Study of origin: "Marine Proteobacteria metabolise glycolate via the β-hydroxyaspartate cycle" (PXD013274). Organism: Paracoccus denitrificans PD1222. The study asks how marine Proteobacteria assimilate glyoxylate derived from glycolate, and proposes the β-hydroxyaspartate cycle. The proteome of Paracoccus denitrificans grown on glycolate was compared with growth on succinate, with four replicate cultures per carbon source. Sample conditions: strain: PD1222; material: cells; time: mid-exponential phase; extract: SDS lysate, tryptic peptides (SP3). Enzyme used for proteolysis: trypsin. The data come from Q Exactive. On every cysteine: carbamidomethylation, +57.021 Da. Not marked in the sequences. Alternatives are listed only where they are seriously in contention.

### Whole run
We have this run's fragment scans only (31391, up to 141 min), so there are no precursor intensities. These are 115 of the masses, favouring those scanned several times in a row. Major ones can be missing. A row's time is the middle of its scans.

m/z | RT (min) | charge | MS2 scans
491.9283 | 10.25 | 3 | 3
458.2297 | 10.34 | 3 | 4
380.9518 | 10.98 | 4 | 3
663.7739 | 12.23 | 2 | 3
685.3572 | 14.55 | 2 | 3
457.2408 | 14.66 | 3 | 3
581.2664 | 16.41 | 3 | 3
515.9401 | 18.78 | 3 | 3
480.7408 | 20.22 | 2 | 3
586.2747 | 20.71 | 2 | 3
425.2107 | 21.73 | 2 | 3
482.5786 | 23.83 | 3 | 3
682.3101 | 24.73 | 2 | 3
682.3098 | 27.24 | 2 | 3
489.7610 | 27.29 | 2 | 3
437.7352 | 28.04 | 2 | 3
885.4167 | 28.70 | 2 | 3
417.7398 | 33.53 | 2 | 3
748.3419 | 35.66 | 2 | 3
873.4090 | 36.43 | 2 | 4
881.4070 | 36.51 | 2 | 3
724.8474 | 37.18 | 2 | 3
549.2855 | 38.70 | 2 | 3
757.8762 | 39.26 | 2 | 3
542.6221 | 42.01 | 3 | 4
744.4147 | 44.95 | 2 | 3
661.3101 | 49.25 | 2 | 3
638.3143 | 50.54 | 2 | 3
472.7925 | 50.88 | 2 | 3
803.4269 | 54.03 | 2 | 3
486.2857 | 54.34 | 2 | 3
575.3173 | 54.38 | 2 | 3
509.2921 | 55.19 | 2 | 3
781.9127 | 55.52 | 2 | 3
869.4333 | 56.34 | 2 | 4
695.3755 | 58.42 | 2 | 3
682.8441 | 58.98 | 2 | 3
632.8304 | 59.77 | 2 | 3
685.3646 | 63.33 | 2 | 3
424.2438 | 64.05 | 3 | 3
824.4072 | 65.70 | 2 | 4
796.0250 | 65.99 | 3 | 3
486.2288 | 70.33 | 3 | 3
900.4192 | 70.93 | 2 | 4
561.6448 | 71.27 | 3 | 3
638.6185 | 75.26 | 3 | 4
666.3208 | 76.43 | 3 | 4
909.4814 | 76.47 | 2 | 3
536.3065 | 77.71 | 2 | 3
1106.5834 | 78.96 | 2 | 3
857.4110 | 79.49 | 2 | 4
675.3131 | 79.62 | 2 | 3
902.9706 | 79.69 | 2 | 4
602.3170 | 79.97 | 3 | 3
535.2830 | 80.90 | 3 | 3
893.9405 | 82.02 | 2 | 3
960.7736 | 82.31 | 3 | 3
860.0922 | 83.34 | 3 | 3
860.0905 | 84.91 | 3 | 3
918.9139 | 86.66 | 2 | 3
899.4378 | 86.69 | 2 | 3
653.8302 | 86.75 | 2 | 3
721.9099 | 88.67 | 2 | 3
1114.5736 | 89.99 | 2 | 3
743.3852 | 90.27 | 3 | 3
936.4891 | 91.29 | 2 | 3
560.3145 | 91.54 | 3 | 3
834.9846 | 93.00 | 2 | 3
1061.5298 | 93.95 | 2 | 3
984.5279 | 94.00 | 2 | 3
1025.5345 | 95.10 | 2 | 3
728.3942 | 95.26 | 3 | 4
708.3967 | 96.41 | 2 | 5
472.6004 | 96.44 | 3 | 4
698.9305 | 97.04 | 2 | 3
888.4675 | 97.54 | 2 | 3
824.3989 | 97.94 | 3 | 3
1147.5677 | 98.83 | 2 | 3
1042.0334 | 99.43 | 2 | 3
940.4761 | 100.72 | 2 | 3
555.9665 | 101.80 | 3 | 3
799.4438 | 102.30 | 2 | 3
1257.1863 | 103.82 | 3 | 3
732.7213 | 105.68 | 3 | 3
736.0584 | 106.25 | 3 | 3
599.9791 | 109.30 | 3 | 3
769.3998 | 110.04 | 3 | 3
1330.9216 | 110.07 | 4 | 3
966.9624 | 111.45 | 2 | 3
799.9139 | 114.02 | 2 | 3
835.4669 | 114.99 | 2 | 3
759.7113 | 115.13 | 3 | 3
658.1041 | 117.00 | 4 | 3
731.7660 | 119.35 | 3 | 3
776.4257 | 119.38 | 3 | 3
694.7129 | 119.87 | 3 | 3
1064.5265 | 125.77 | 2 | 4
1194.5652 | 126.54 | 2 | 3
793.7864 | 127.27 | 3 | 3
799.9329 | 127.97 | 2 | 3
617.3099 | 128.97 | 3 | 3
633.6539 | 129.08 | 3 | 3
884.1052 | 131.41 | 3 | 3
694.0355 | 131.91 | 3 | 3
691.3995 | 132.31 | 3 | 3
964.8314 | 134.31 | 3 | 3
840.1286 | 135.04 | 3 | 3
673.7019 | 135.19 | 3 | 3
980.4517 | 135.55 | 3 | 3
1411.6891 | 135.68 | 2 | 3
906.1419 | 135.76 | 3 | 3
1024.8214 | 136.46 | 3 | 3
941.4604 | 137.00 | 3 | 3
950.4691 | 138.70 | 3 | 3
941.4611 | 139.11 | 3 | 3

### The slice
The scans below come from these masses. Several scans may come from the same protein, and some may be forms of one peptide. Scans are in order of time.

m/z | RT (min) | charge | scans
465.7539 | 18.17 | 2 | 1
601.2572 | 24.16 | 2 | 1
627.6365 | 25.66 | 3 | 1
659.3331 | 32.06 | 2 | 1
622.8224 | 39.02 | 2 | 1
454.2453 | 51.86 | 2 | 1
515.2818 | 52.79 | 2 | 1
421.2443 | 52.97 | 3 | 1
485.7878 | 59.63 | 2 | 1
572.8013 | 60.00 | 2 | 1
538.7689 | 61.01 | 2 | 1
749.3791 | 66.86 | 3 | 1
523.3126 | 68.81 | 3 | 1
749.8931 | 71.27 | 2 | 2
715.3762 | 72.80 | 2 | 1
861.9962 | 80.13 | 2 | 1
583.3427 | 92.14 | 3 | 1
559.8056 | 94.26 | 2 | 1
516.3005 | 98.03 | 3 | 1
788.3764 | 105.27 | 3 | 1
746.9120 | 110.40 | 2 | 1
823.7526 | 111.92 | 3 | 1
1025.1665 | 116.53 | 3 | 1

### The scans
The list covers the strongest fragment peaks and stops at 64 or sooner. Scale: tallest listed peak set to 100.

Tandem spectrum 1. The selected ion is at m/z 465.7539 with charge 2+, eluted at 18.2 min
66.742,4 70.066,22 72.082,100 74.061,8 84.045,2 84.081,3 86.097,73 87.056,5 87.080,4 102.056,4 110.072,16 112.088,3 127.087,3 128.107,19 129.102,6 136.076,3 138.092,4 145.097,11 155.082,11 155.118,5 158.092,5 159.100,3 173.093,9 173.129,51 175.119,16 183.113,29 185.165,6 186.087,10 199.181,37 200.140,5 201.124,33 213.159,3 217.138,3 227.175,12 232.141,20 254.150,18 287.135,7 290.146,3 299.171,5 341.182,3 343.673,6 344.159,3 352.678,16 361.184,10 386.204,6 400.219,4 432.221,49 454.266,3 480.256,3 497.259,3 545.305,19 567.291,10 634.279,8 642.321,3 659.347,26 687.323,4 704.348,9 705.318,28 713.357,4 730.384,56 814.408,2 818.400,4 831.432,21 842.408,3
Fragment matches:
y1	175.119
y2	232.141
y3	361.184
y4	432.221
y5	545.305
y6	659.347
y7	730.384
y8	831.432
b2	201.124
b4	386.204
y1-NH3	158.092
y3-NH3	344.159
y6-NH3	642.321
y7-NH3	713.357
y8-NH3	814.408
b2-H2O	183.113
b3-H2O	254.150
a2	173.129
int TA-CO	145.097
int TA-H2O	155.082
int TA	173.093
int AN	186.087
int TAN	287.135
int ANI	299.171
int TANI	400.219
immonium V	72.082
immonium T	74.061
immonium E-H2O	84.045
immonium L/I	86.097
immonium N	87.056
immonium E	102.056
immonium R-NH3	112.088
Candidates:
* VTANIAEGR [very high]
Protein: Signal recognition particle receptor FtsY (ftsY, A1B3C1)

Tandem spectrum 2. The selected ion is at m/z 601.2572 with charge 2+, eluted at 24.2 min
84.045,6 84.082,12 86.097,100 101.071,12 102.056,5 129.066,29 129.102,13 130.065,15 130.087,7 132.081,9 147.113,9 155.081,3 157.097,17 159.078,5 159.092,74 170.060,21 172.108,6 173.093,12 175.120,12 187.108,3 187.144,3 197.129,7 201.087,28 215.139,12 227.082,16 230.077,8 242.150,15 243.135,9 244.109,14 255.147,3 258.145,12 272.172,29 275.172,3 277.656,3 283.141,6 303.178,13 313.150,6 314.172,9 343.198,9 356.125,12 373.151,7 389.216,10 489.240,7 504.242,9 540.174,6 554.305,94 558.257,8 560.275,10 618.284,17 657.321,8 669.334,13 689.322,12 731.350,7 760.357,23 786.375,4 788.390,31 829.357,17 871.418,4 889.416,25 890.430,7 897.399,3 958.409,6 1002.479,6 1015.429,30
Fragment matches:
y1	175.120
y2	272.172
y5	554.305
y5 2+	277.656
y6	669.334
y7	829.357
y8	958.409
y9	1015.429
b2	244.109
b3	373.151
y2-NH3	255.147
int PAN	283.141
immonium E-H2O	84.045
immonium E	102.056
immonium W	159.092
Candidates:
* WGECDPANPR [very high]
Protein: Beta-lactamase domain protein (Pden_2147, A1B3Z5)

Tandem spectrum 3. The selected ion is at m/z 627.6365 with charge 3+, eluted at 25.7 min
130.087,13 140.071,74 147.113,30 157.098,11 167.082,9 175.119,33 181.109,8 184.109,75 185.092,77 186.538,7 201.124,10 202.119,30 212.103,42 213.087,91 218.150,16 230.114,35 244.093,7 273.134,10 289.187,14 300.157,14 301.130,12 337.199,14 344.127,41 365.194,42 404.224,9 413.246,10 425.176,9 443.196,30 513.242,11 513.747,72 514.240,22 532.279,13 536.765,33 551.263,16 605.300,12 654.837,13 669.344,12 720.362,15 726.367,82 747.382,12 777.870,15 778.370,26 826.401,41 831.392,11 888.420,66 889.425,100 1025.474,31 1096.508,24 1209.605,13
Fragment matches:
y1	147.113
y2	218.150
y3	289.187
y5	532.279
y8	831.392
y9	888.420
y10	1025.474
y10 2+	513.242
y11	1096.508
y12	1209.605
y12 2+	605.300
y13 2+	654.837
y14 2+	720.362
y15 2+	777.870
y16 2+	826.401
y16 3+	551.263
b2	230.114
y1-NH3	130.087
y2-NH3	201.124
b2-H2O	212.103
b2-NH3	213.087
a2	202.119
int PDM	344.127
int PDMV	443.196
y15 2+ iso1	778.370
Candidates:
* QTPDMVIAHGGQNNEAAK [very high]
Protein: Nucleoside-binding protein (Pden_0933, A1B0K0)

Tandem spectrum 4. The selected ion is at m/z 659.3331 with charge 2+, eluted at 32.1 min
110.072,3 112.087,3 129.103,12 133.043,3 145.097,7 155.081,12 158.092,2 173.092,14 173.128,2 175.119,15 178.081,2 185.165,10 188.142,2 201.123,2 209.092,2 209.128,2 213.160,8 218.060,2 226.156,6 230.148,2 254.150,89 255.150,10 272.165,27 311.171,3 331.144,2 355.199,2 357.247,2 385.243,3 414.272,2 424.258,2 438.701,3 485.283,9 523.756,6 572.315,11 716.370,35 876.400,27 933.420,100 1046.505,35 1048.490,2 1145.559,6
Fragment matches:
y1	175.119
y5	485.283
y6	572.315
y8	716.370
y9	876.400
y9 2+	438.701
y10	933.420
y11 2+	523.756
y12	1145.559
b2	173.092
b3	272.165
b4	385.243
b12	1046.505
y1-NH3	158.092
b2-H2O	155.081
b3-H2O	254.150
b5-H2O	424.258
a2	145.097
a4	357.247
int TV-CO	173.128
int VL-CO	185.165
int TV	201.123
int VL	213.160
int GC	218.060
int GGVP	311.171
int LGC	331.144
immonium R-NH3	112.087
immonium C(cam)	133.043
Candidates:
* ATVLGCGSSGGVPR [very high]
Protein: Beta-lactamase domain protein (Pden_2147, A1B3Z5)

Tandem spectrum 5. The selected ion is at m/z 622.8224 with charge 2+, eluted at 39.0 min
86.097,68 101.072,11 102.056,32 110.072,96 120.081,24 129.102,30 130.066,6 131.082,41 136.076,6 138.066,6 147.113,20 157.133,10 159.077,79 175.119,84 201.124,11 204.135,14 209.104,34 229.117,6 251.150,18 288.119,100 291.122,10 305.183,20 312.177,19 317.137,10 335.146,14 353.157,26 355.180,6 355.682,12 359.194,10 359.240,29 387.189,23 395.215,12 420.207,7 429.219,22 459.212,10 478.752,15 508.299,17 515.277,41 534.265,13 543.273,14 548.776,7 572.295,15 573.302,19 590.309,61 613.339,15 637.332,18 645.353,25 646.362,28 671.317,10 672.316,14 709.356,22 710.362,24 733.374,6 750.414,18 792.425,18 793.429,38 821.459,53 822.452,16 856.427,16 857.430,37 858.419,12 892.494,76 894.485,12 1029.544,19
Fragment matches:
y1	175.119
y3	359.240
y5	637.332
y6	750.414
y7	821.459
y8	892.494
y9	1029.544
y9 2+	515.277
b3	353.157
b3-H2O	335.146
b6-H2O	590.309
immonium L/I	86.097
immonium H	110.072
immonium Y	136.076
Candidates:
* NTHAAIYDALR [very high]
Protein: NADH:flavin oxidoreductase/NADH oxidase (Pden_1197, A1B1A8)
Looks chimeric with: SAEVFHLM[Oxidation]HR, charge 2, m/z 621.81; its peaks: b2 159.077, b3 288.119, y2 312.177, b4 387.189, y3 459.212, y4 572.295, b6 671.317, y5 709.356, y6 856.427

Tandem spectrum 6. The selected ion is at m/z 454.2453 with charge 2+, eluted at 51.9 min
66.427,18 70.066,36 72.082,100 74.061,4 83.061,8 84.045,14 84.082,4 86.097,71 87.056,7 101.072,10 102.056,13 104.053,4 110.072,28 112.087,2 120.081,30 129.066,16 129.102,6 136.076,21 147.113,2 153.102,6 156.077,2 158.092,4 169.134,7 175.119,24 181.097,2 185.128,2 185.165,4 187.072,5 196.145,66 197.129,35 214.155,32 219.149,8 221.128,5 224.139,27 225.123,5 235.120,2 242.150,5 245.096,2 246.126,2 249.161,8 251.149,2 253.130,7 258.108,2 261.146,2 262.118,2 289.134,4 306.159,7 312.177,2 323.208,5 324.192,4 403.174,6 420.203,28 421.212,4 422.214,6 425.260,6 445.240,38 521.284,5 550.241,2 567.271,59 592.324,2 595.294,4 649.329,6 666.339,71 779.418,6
Fragment matches:
y1	175.119
y2	306.159
y3	420.203
y4	567.271
y5	666.339
y6	779.418
b2	242.150
y1-NH3	158.092
y2-NH3	289.134
y3-NH3	403.174
y4-NH3	550.241
b2-H2O	224.139
b2-NH3	225.123
b3-H2O	323.208
b3-NH3	324.192
a1	101.072
a2	214.155
precursor-H2O 2+	445.240
int FN	262.118
immonium V	72.082
immonium Q-NH3	84.045
immonium L/I	86.097
immonium N	87.056
immonium M	104.053
immonium R-NH3	112.087
immonium F	120.081
Candidates:
* QIVFNMR [very high]
Protein: Beta-lactamase domain protein (Pden_2147, A1B3Z5)

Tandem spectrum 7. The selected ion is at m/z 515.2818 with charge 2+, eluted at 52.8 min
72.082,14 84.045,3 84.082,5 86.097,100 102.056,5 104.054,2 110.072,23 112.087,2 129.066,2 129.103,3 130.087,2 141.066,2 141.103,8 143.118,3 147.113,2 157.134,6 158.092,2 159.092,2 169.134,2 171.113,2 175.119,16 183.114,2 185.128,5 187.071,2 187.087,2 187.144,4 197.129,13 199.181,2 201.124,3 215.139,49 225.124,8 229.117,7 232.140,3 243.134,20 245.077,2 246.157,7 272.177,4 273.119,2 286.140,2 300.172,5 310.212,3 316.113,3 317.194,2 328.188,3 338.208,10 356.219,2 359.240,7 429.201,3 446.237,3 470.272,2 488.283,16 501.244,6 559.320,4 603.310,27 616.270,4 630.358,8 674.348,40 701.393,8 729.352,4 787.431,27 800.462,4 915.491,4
Fragment matches:
y1	175.119
y2	246.157
y3	359.240
y4	488.283
y5	603.310
y6	674.348
y7	787.431
b2	243.134
b3	356.219
y1-NH3	158.092
y4-H2O	470.272
b2-H2O	225.124
b3-H2O	338.208
a1	102.056
a2	215.139
int LA-CO	157.134
int LA	185.128
int AD	187.071
int DE	245.077
int ADE	316.113
int LADE	429.201
immonium E-H2O	84.045
immonium L/I	86.097
immonium R-NH3	112.087
Candidates:
* ELLADEIAR [very high]
Protein: Signal recognition particle receptor FtsY (ftsY, A1B3C1)

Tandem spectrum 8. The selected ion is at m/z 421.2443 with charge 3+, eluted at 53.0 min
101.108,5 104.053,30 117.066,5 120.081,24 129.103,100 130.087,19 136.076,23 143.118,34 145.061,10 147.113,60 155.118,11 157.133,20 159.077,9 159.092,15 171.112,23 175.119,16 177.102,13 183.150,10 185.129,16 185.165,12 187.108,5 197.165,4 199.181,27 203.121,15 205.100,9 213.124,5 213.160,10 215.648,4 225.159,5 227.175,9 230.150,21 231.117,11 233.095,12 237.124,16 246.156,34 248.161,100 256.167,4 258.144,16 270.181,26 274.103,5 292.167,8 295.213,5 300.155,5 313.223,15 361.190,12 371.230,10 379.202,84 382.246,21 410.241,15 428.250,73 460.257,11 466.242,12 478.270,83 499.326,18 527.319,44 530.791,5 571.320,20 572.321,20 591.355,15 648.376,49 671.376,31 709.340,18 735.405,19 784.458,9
Fragment matches:
y1	147.113
y2	248.161
y3	379.202
y4	478.270
y5	591.355
y6	648.376
y7	735.405
b3	313.223
b4	428.250
b5	527.319
b7	671.376
b8	784.458
y1-H2O	129.103
y1-NH3	130.087
y2-H2O	230.150
y3-H2O	361.190
y4-H2O	460.257
b2-NH3	225.159
b3-H2O	295.213
b4-H2O	410.241
a1	101.108
a5	499.326
int SG-CO	117.066
int GL-CO	143.118
int SG	145.061
int LA-CO	157.133
int GL	171.112
int LA	185.129
int LV-CO	185.165
int VS	187.108
int VM-CO	203.121
int MT-CO	205.100
int LV	213.160
int VM	231.117
int MT	233.095
int SGL	258.144
int GLV	270.181
int LAD	300.155
immonium M	104.053
Candidates:
* KLADVSGLVMTK [very high]
Protein: Signal recognition particle receptor FtsY (ftsY, A1B3C1)

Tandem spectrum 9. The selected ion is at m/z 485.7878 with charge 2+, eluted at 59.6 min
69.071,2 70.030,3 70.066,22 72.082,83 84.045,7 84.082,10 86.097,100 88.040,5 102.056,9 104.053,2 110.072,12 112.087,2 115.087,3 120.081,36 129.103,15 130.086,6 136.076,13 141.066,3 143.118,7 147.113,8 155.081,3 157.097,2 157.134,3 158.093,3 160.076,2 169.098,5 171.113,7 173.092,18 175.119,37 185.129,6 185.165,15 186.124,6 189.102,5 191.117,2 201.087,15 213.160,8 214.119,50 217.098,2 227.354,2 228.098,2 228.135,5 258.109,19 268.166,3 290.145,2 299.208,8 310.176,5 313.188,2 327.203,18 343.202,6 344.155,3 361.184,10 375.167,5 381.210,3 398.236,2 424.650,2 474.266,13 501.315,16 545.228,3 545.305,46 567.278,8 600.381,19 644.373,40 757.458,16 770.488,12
Fragment matches:
y1	175.119
y2	290.145
y3	361.184
y4	474.266
y5	545.305
y6	644.373
y7	757.458
b3	214.119
b4	327.203
y1-NH3	158.093
y3-NH3	344.155
a3	186.124
a4	299.208
int GV-CO	129.103
int VA-CO	143.118
int GV	157.097
int AL-CO	157.134
int VA	171.113
int AL	185.129
int VL-CO	185.165
int VL	213.160
immonium V	72.082
immonium L/I	86.097
immonium D	88.040
immonium R-NH3	112.087
Candidates:
* GGVLVALADR [very high]
Protein: Signal recognition particle receptor FtsY (ftsY, A1B3C1)

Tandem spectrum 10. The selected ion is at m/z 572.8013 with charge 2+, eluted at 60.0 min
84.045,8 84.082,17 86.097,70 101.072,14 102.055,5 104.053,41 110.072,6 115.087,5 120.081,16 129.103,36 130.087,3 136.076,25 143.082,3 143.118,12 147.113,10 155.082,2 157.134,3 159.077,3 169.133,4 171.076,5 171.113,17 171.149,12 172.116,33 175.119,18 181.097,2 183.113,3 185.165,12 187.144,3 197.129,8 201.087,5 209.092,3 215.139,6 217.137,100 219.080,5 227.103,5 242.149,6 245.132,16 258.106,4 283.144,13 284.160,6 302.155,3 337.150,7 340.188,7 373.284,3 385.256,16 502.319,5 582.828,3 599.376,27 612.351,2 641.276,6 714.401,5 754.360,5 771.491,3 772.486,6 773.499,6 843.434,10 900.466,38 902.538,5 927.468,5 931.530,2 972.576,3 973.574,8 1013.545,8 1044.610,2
Fragment matches:
y1	147.113
y3	373.284
y4	502.319
y5	599.376
y6	714.401
y7	843.434
y8	900.466
y9	1013.545
b2	245.132
b3	302.155
y1-H2O	129.103
y1-NH3	130.087
a2	217.137
int LG-CO	143.118
int LG	171.113
int PE-H2O	209.092
int PE	227.103
int PEL	340.188
immonium E-H2O	84.045
immonium K-NH3	84.082
immonium L/I	86.097
immonium E	102.055
immonium M	104.053
Candidates:
* MLGEDPELLK [very high]
Protein: Uncharacterized protein (Pden_0069, A1AY42)

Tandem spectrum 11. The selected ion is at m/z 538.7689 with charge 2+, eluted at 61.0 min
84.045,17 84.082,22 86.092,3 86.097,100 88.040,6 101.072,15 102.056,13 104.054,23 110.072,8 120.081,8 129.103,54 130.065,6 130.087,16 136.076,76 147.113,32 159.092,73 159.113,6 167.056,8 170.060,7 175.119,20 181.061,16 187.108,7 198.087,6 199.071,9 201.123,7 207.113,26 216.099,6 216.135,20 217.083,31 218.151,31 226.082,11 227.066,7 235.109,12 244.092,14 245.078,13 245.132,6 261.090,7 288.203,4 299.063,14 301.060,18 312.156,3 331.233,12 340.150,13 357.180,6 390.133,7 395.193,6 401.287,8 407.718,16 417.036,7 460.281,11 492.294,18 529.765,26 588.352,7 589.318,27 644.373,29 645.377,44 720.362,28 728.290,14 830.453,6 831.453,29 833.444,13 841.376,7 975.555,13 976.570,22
Fragment matches:
y1	147.113
y2	218.151
y3	331.233
y4	460.281
y5	589.318
y6	720.362
y7	833.444
b2	244.092
b3	357.180
y1-H2O	129.103
y1-NH3	130.087
y2-NH3	201.123
b2-H2O	226.082
b2-NH3	227.066
b3-NH3	340.150
b6-H2O	728.290
b7-H2O	841.376
a1	101.072
a2	216.099
precursor-H2O 2+	529.765
int MEE	390.133
immonium E-H2O	84.045
immonium K-NH3	84.082
immonium L/I	86.097
immonium D	88.040
immonium E	102.056
immonium M	104.054
Candidates:
* QDLMEELAK [very high]
Protein: Signal recognition particle receptor FtsY (ftsY, A1B3C1)

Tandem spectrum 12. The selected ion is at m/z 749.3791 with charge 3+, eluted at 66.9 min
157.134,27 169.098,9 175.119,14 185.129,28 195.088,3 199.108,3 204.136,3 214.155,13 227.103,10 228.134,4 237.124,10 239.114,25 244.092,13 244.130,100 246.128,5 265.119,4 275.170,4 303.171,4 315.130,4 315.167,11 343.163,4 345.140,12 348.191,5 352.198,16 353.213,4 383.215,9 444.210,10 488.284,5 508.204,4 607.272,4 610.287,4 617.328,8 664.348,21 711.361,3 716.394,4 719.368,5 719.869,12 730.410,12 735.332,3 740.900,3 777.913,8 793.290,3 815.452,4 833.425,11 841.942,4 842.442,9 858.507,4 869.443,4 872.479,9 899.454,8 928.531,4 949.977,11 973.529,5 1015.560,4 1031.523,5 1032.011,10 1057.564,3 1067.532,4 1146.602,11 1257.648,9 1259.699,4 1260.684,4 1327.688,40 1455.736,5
Fragment matches:
y1	175.119
y4	488.284
y5	617.328
y6	730.410
y7	858.507
y8	973.529
y11	1327.688
y11 2+	664.348
y12	1455.736
y13 2+	777.913
y14 2+	841.942
y15 2+	899.454
y16 2+	949.977
b2	185.129
b3	348.191
y12-H2O 2+	719.368
y12-NH3 2+	719.869
y14-NH3 2+	833.425
a2	157.134
int DQV	343.163
int TDQ	345.140
int TDQV	444.210
int YTDQ	508.204
Candidates:
* IAYTDQVQPEQDKLEEALR [very high]
Protein: Nucleoside-binding protein (Pden_0933, A1B0K0)
Looks chimeric with: THLMSPVMAAAAGIK, charge 2, m/z 749.40; its peaks: b2 239.114, b3 352.198, y10 928.531, y11 1015.560, y12 1146.602

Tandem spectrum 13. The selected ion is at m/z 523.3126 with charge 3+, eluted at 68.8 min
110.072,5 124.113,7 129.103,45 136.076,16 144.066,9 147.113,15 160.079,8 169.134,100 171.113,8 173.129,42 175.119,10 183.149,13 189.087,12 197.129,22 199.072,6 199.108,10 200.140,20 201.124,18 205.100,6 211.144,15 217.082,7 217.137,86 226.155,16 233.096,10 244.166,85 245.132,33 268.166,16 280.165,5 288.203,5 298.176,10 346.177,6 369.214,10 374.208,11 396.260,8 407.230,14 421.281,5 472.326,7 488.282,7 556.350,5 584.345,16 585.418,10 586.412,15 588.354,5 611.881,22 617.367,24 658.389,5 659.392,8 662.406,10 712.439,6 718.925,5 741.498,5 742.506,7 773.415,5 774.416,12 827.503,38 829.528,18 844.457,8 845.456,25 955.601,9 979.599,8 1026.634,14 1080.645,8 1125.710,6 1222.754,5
Fragment matches:
y1	147.113
y2	244.166
y3	407.230
y5	617.367
y7	827.503
y8	955.601
y9	1026.634
y10	1125.710
y11	1222.754
y11 2+	611.881
y12 2+	662.406
b2	245.132
b3	346.177
y1-H2O	129.103
y2-H2O	226.155
y13-H2O 2+	718.925
a2	217.137
int PVA	268.166
int TPV-H2O	280.165
int TPV	298.176
int TPVA	369.214
int PLY	374.208
int PVAK	396.260
int PLPL	421.281
int PLPLY	584.345
immonium Y	136.076
Candidates:
* IMTPVAKPLPLYPK [very high]
Protein: Signal recognition particle receptor FtsY (ftsY, A1B3C1)

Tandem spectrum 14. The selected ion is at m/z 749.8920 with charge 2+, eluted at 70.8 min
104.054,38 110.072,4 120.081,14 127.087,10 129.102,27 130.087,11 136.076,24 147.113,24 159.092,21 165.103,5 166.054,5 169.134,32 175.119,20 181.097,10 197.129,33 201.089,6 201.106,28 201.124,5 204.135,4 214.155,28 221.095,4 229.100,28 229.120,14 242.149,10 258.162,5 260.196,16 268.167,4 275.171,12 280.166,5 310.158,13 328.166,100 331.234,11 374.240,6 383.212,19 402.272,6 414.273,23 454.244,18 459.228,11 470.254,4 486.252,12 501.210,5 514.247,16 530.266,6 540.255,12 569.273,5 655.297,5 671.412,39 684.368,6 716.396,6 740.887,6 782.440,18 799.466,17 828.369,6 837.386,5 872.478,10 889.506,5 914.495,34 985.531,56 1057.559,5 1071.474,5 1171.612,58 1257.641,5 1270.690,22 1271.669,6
Fragment matches:
y1	147.113
y2	260.196
y3	331.234
y4	402.272
y7	671.412
y8	799.466
y9	914.495
y10	985.531
y11	1171.612
y12	1270.690
y13 2+	684.368
b2	229.100
b3	328.166
b4	514.247
b7	828.369
y1-H2O	129.102
y1-NH3	130.087
y8-NH3	782.440
b3-H2O	310.158
a2	201.106
a4	486.252
precursor-H2O 2+	740.887
int PV-CO	169.134
int PV	197.129
int PVWA	454.244
int WADQ	501.210
int PVWAD	569.273
immonium M	104.054
immonium W	159.092
Candidates:
* MPVWADQPTAAALK [very high]
Protein: Beta-lactamase domain protein (Pden_2147, A1B3Z5)

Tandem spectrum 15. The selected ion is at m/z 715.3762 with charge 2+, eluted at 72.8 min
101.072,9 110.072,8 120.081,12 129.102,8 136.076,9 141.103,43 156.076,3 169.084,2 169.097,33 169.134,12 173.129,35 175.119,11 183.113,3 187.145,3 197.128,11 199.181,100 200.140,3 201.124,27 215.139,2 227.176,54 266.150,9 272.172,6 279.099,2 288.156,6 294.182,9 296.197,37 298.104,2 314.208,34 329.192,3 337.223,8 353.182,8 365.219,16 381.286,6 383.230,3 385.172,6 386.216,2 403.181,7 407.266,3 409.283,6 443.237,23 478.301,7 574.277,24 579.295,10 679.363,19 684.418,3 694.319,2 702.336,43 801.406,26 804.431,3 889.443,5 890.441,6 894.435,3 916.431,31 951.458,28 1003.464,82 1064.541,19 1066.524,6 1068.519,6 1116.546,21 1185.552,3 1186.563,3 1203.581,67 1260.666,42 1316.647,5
Fragment matches:
y1	175.119
y2	272.172
y3	329.192
y4	386.216
y5	443.237
y6	574.277
y7	702.336
y8	801.406
y9	916.431
y10	1003.464
y11	1116.546
y12	1203.581
b2	227.176
b3	314.208
y12-NH3	1186.563
b3-H2O	296.197
b4-H2O	409.283
a2	199.181
int LS-CO	173.129
int LS-H2O	183.113
int LS	201.124
int SLS	288.156
int SLSD	403.181
immonium Q	101.072
Candidates:
* LLSLSDVQMGGGPR [high]

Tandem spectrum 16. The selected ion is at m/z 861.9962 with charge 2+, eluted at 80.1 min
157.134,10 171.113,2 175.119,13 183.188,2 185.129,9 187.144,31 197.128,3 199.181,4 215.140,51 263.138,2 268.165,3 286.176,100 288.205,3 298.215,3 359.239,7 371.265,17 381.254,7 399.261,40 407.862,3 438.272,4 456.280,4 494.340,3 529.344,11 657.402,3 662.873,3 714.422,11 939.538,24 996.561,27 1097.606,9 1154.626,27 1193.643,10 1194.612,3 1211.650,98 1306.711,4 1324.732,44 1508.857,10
Fragment matches:
y1	175.119
y2	288.205
y3	359.239
y5	529.344
y6	657.402
y7	714.422
y9	939.538
y10	996.561
y11	1097.606
y12	1154.626
y13	1211.650
y14	1324.732
y14 2+	662.873
y16	1508.857
b2	215.140
b3	286.176
b4	399.261
y13-H2O	1193.643
y13-NH3	1194.612
y14-H2O	1306.711
b2-H2O	197.128
b3-H2O	268.165
b4-H2O	381.254
b5-H2O	494.340
a2	187.144
a4	371.265
int IA-CO	157.134
int IG	171.113
int IA	185.129
int IAI	298.215
Candidates:
* TIAIIGGTGPQGQGLALR [very high]
Protein: Reduced coenzyme F420:NADP oxidoreductase (Pden_1119, A1B133)

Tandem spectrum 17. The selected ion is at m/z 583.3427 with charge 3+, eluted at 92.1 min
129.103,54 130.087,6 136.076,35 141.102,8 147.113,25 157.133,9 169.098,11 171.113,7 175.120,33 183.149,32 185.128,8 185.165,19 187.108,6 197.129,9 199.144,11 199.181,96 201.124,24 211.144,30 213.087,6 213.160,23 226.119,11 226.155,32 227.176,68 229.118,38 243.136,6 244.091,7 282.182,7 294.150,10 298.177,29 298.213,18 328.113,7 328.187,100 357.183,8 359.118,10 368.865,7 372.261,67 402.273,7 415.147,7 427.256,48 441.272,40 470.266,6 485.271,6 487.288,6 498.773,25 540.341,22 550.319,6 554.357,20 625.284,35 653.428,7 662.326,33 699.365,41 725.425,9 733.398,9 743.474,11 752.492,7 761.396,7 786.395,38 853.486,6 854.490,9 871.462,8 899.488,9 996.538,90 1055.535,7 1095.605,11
Fragment matches:
y1	147.113
y3	372.261
y4	487.288
y6	699.365
y7	786.395
y8	899.488
y9	996.538
y9 2+	498.773
y10	1095.605
b2	227.176
b4	441.272
b5	554.357
b6	653.428
b7	752.492
y1-H2O	129.103
y1-NH3	130.087
y4-NH3	470.266
a2	199.181
int PLS	298.177
int PDD	328.113
int LVD	328.187
int SPDD	415.147
int VDIV	427.256
int PLSPDD	625.284
Candidates:
* ILVDIVVPLSPDDPKK [very high]
Protein: Reduced coenzyme F420:NADP oxidoreductase (Pden_1119, A1B133)

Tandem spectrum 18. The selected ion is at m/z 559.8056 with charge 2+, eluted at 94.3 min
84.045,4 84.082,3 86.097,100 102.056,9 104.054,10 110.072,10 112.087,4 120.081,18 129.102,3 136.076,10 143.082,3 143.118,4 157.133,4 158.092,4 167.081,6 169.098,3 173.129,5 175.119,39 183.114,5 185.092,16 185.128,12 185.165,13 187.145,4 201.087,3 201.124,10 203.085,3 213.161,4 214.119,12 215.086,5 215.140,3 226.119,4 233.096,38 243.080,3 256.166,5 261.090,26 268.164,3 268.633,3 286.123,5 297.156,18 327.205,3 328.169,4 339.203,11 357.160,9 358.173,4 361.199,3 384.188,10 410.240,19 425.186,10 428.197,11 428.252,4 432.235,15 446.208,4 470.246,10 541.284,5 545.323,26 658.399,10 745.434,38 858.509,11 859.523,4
Fragment matches:
y1	175.119
y2	361.199
y3	432.235
y4	545.323
y5	658.399
y6	745.434
y7	858.509
b2	261.090
y1-NH3	158.092
b2-H2O	243.080
a1	102.056
a2	233.096
int IA-CO	157.133
int IS-CO	173.129
int IS-H2O	183.114
int IA	185.128
int IS	201.124
immonium E-H2O	84.045
immonium L/I	86.097
immonium M	104.054
immonium R-NH3	112.087
Candidates:
* EMISIIAWR [very high]
Protein: NADH:flavin oxidoreductase/NADH oxidase (Pden_1197, A1B1A8)

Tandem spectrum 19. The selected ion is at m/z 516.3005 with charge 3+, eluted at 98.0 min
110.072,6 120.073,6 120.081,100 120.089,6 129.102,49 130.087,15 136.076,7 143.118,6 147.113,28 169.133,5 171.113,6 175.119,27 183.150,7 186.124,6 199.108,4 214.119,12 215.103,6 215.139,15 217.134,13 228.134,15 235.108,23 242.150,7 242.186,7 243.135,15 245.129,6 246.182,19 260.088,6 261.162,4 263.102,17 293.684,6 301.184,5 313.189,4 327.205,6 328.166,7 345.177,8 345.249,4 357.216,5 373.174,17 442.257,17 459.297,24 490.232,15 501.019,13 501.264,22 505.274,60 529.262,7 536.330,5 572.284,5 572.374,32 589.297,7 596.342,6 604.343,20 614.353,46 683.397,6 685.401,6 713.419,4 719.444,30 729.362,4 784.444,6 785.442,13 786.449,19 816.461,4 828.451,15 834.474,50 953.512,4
Fragment matches:
y1	147.113
y2	246.182
y3	345.249
y4	459.297
y5	572.374
y6	719.444
y7	834.474
b2	242.186
b3	357.216
b5	501.264
b6	614.353
b7	713.419
b8	828.451
y1-H2O	129.102
y1-NH3	130.087
y7-H2O	816.461
b6-H2O	596.342
int GL-CO	143.118
int GL	171.113
int NV-CO	186.124
int NV	214.119
int VD	215.103
int LN	228.134
int DF-CO	235.108
int DSG	260.088
int FL	261.162
int DF	263.102
int NVV	313.189
int LNV	327.205
int DSGL	373.174
int DFLN	490.232
immonium F	120.081
Candidates:
* LKDSGLVDFLNVVK [very high]
Protein: NADH:flavin oxidoreductase/NADH oxidase (Pden_1197, A1B1A8)

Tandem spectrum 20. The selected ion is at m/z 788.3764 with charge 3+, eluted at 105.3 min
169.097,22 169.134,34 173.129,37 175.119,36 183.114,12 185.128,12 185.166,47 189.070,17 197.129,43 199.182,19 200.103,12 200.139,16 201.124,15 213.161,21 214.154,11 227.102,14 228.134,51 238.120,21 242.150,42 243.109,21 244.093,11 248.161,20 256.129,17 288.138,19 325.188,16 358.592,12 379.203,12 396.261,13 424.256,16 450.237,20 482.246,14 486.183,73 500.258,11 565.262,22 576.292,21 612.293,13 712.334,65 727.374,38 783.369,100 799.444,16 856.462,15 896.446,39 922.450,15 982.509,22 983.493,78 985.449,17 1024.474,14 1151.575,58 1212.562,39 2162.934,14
Fragment matches:
y2	248.161
y3	379.203
y4	450.237
y5	565.262
y6	712.334
y7	783.369
y8	896.446
y9	983.493
y11	1151.575
y11 2+	576.292
b3	228.134
b4	325.188
b5	424.256
b8	727.374
b13	1212.562
a3	200.139
a5	396.261
int AP	169.097
int VP-CO	169.134
int SL-CO	173.129
int SL-H2O	183.114
int LA	185.128
int VP	197.129
int SL	201.124
int PE	227.102
int PAS-H2O	238.120
int PAS	256.129
int PEGSD	486.183
Candidates:
* AGVPVMTAPEGSDPASLAFDAMTK [high]
Protein: Signal recognition particle receptor FtsY (ftsY, A1B3C1)

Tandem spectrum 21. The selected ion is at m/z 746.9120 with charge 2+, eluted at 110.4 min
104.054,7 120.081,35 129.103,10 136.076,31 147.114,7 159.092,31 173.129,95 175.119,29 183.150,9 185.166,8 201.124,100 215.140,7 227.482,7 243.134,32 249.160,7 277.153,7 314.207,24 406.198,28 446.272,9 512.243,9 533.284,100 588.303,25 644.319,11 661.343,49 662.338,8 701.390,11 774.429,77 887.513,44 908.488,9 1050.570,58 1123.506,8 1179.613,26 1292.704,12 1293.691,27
Fragment matches:
y1	175.119
y4	533.284
y5	661.343
y6	774.429
y7	887.513
y8	1050.570
y9	1179.613
y10	1292.704
b2	201.124
b3	314.207
y5-NH3	644.319
b5-H2O	588.303
b6-H2O	701.390
a2	173.129
int LE-CO	215.140
int LE	243.134
int YL-CO	249.160
int YL	277.153
int LEY	406.198
immonium F	120.081
immonium Y	136.076
Candidates:
* TVLEYLIQPFNR [very high]
Protein: Membrane fusion protein (MFP) family protein (Pden_2412, A1B4Q6)

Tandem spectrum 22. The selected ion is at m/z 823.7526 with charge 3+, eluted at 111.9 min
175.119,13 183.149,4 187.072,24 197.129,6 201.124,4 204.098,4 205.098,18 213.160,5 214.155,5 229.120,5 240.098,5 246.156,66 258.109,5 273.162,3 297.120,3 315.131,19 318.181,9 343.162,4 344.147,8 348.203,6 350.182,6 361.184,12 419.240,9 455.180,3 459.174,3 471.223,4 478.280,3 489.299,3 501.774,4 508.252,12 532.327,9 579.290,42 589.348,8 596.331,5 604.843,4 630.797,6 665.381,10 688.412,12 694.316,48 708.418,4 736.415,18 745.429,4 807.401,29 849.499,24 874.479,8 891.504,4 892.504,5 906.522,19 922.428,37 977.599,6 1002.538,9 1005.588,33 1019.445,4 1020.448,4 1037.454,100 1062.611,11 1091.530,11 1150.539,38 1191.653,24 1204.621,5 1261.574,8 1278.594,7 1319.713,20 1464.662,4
Fragment matches:
y1	175.119
y2	246.156
y3	361.184
y4	508.252
y5	579.290
y6	694.316
y7	807.401
y8	922.428
y9	1037.454
y10	1150.539
y11	1278.594
y13	1464.662
b2	205.098
b3	318.181
b6	665.381
b7	736.415
b8	849.499
b9	906.522
b10	1005.588
b11	1062.611
b12	1191.653
b12 2+	596.331
b13	1319.713
y9-H2O	1019.445
y11-NH3	1261.574
y11-H2O 2+	630.797
a7	708.418
a10	977.599
int GE	187.072
int ID-CO	201.124
int ID	229.120
int EQ-H2O	240.098
int EQ	258.109
int GEQ-H2O	297.120
int GEQ	315.131
int GVGE	343.162
int IDD	344.147
int PIH	348.203
int PIHA	419.240
int DDLD	459.174
int PIHAI	532.327
int PIHAIG	589.348
y9-H2O iso1	1020.448
Candidates:
* FGLPIHAIGVGEQIDDLDAFDAR [very high]
Protein: Signal recognition particle receptor FtsY (ftsY, A1B3C1)

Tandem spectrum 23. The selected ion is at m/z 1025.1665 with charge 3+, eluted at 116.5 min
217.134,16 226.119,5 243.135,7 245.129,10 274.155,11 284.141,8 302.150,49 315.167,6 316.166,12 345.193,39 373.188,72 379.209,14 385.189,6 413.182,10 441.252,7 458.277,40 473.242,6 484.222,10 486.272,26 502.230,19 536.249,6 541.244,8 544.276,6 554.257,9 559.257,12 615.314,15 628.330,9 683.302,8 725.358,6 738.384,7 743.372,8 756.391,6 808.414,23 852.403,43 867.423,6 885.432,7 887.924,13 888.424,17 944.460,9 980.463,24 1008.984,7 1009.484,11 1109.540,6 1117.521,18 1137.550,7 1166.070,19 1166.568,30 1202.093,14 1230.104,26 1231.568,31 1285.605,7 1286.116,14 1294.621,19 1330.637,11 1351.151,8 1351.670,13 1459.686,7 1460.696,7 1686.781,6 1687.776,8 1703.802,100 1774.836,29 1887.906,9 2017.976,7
Fragment matches:
y3	379.209
y7	808.414
y9	980.463
y10	1117.521
y11	1231.568
y12	1330.637
y13	1459.686
y15	1703.802
y15 2+	852.403
y16	1774.836
y16 2+	887.924
y17	1887.906
y18 2+	1008.984
y21 2+	1137.550
y22 2+	1166.070
y24 2+	1230.104
y25 2+	1294.621
y26 2+	1351.151
b3	302.150
b4	373.188
b5	486.272
b6	615.314
b8	743.372
b11	944.460
y15-NH3	1686.781
y25-H2O 2+	1285.605
y25-NH3 2+	1286.116
b3-H2O	284.141
b8-H2O	725.358
a3	274.155
a4	345.193
a5	458.277
int PF-CO	217.134
int IE	243.135
int PF	245.129
int GGSI	315.167
int PFA	316.166
int PFEV	473.242
y16 2+ iso1	888.424
y18 2+ iso1	1009.484
y22 2+ iso1	1166.568
y13 iso1	1460.696
y15-NH3 iso1	1687.776
Candidates:
* GPFAIEGAGGSIELAPFEVNHGDMNALGFR [very high]
Protein: Beta-lactamase domain protein (Pden_2147, A1B3Z5)

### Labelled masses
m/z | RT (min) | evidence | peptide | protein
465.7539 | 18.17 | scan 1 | VTANIAEGR | ftsY
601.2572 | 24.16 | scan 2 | WGECDPANPR | Beta-lactamase domain protein (A1B3Z5)
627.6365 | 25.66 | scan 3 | QTPDMVIAHGGQNNEAAK | Nucleoside-binding protein (A1B0K0)
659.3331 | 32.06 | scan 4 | ATVLGCGSSGGVPR | Beta-lactamase domain protein (A1B3Z5)
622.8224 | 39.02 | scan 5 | NTHAAIYDALR | NADH:flavin oxidoreductase/NADH oxidase (A1B1A8)
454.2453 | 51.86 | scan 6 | QIVFNMR | Beta-lactamase domain protein (A1B3Z5)
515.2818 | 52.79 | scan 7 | ELLADEIAR | ftsY
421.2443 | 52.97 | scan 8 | KLADVSGLVMTK | ftsY
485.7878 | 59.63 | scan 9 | GGVLVALADR | ftsY
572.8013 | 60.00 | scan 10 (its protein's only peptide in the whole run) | MLGEDPELLK | Uncharacterized protein (A1AY42) (rests on one peptide)
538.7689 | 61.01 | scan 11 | QDLMEELAK | ftsY
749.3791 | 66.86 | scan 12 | IAYTDQVQPEQDKLEEALR | Nucleoside-binding protein (A1B0K0)
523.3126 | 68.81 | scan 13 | IMTPVAKPLPLYPK | ftsY
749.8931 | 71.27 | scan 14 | MPVWADQPTAAALK | Beta-lactamase domain protein (A1B3Z5)
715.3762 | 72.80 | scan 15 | LLSLSDVQMGGGPR | -
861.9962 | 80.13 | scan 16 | TIAIIGGTGPQGQGLALR | Reduced coenzyme F420:NADP oxidoreductase (A1B133)
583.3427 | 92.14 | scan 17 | ILVDIVVPLSPDDPKK | Reduced coenzyme F420:NADP oxidoreductase (A1B133)
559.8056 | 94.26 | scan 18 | EMISIIAWR | NADH:flavin oxidoreductase/NADH oxidase (A1B1A8)
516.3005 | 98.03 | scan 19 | LKDSGLVDFLNVVK | NADH:flavin oxidoreductase/NADH oxidase (A1B1A8)
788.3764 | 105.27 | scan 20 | AGVPVMTAPEGSDPASLAFDAMTK | ftsY
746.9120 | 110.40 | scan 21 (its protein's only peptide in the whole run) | TVLEYLIQPFNR | Membrane fusion protein (MFP) family protein (A1B4Q6) (rests on one peptide)
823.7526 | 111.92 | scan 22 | FGLPIHAIGVGEQIDDLDAFDAR | ftsY
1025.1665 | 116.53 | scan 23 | GPFAIEGAGGSIELAPFEVNHGDMNALGFR | Beta-lactamase domain protein (A1B3Z5)

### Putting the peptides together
- Scans 1, 7, 8, 9, 11, 13, 20 and 22: 8 peptides of Signal recognition particle receptor FtsY (ftsY, A1B3C1). These scans cover residues 98-106, 118-140, 196-219, 240-248, 285-296 and 303-335 of its 346 residues.
- Scans 2, 4, 6, 14 and 23: 5 peptides of Beta-lactamase domain protein (Pden_2147, A1B3Z5). These scans cover residues 4-17, 22-31, 93-99, 102-115 and 141-170 of its 266 residues.
- Scans 3 and 12: 2 peptides of Nucleoside-binding protein (Pden_0933, A1B0K0). These scans cover residues 60-78 and 83-100 of its 328 residues.
- Scans 5, 18 and 19: 3 peptides of NADH:flavin oxidoreductase/NADH oxidase (Pden_1197, A1B1A8). These scans cover residues 243-256, 435-443 and 663-673 of its 678 residues.
- Scans 16 and 17: 2 peptides of Reduced coenzyme F420:NADP oxidoreductase (Pden_1119, A1B133). These scans cover residues 2-19 and 95-110 of its 222 residues.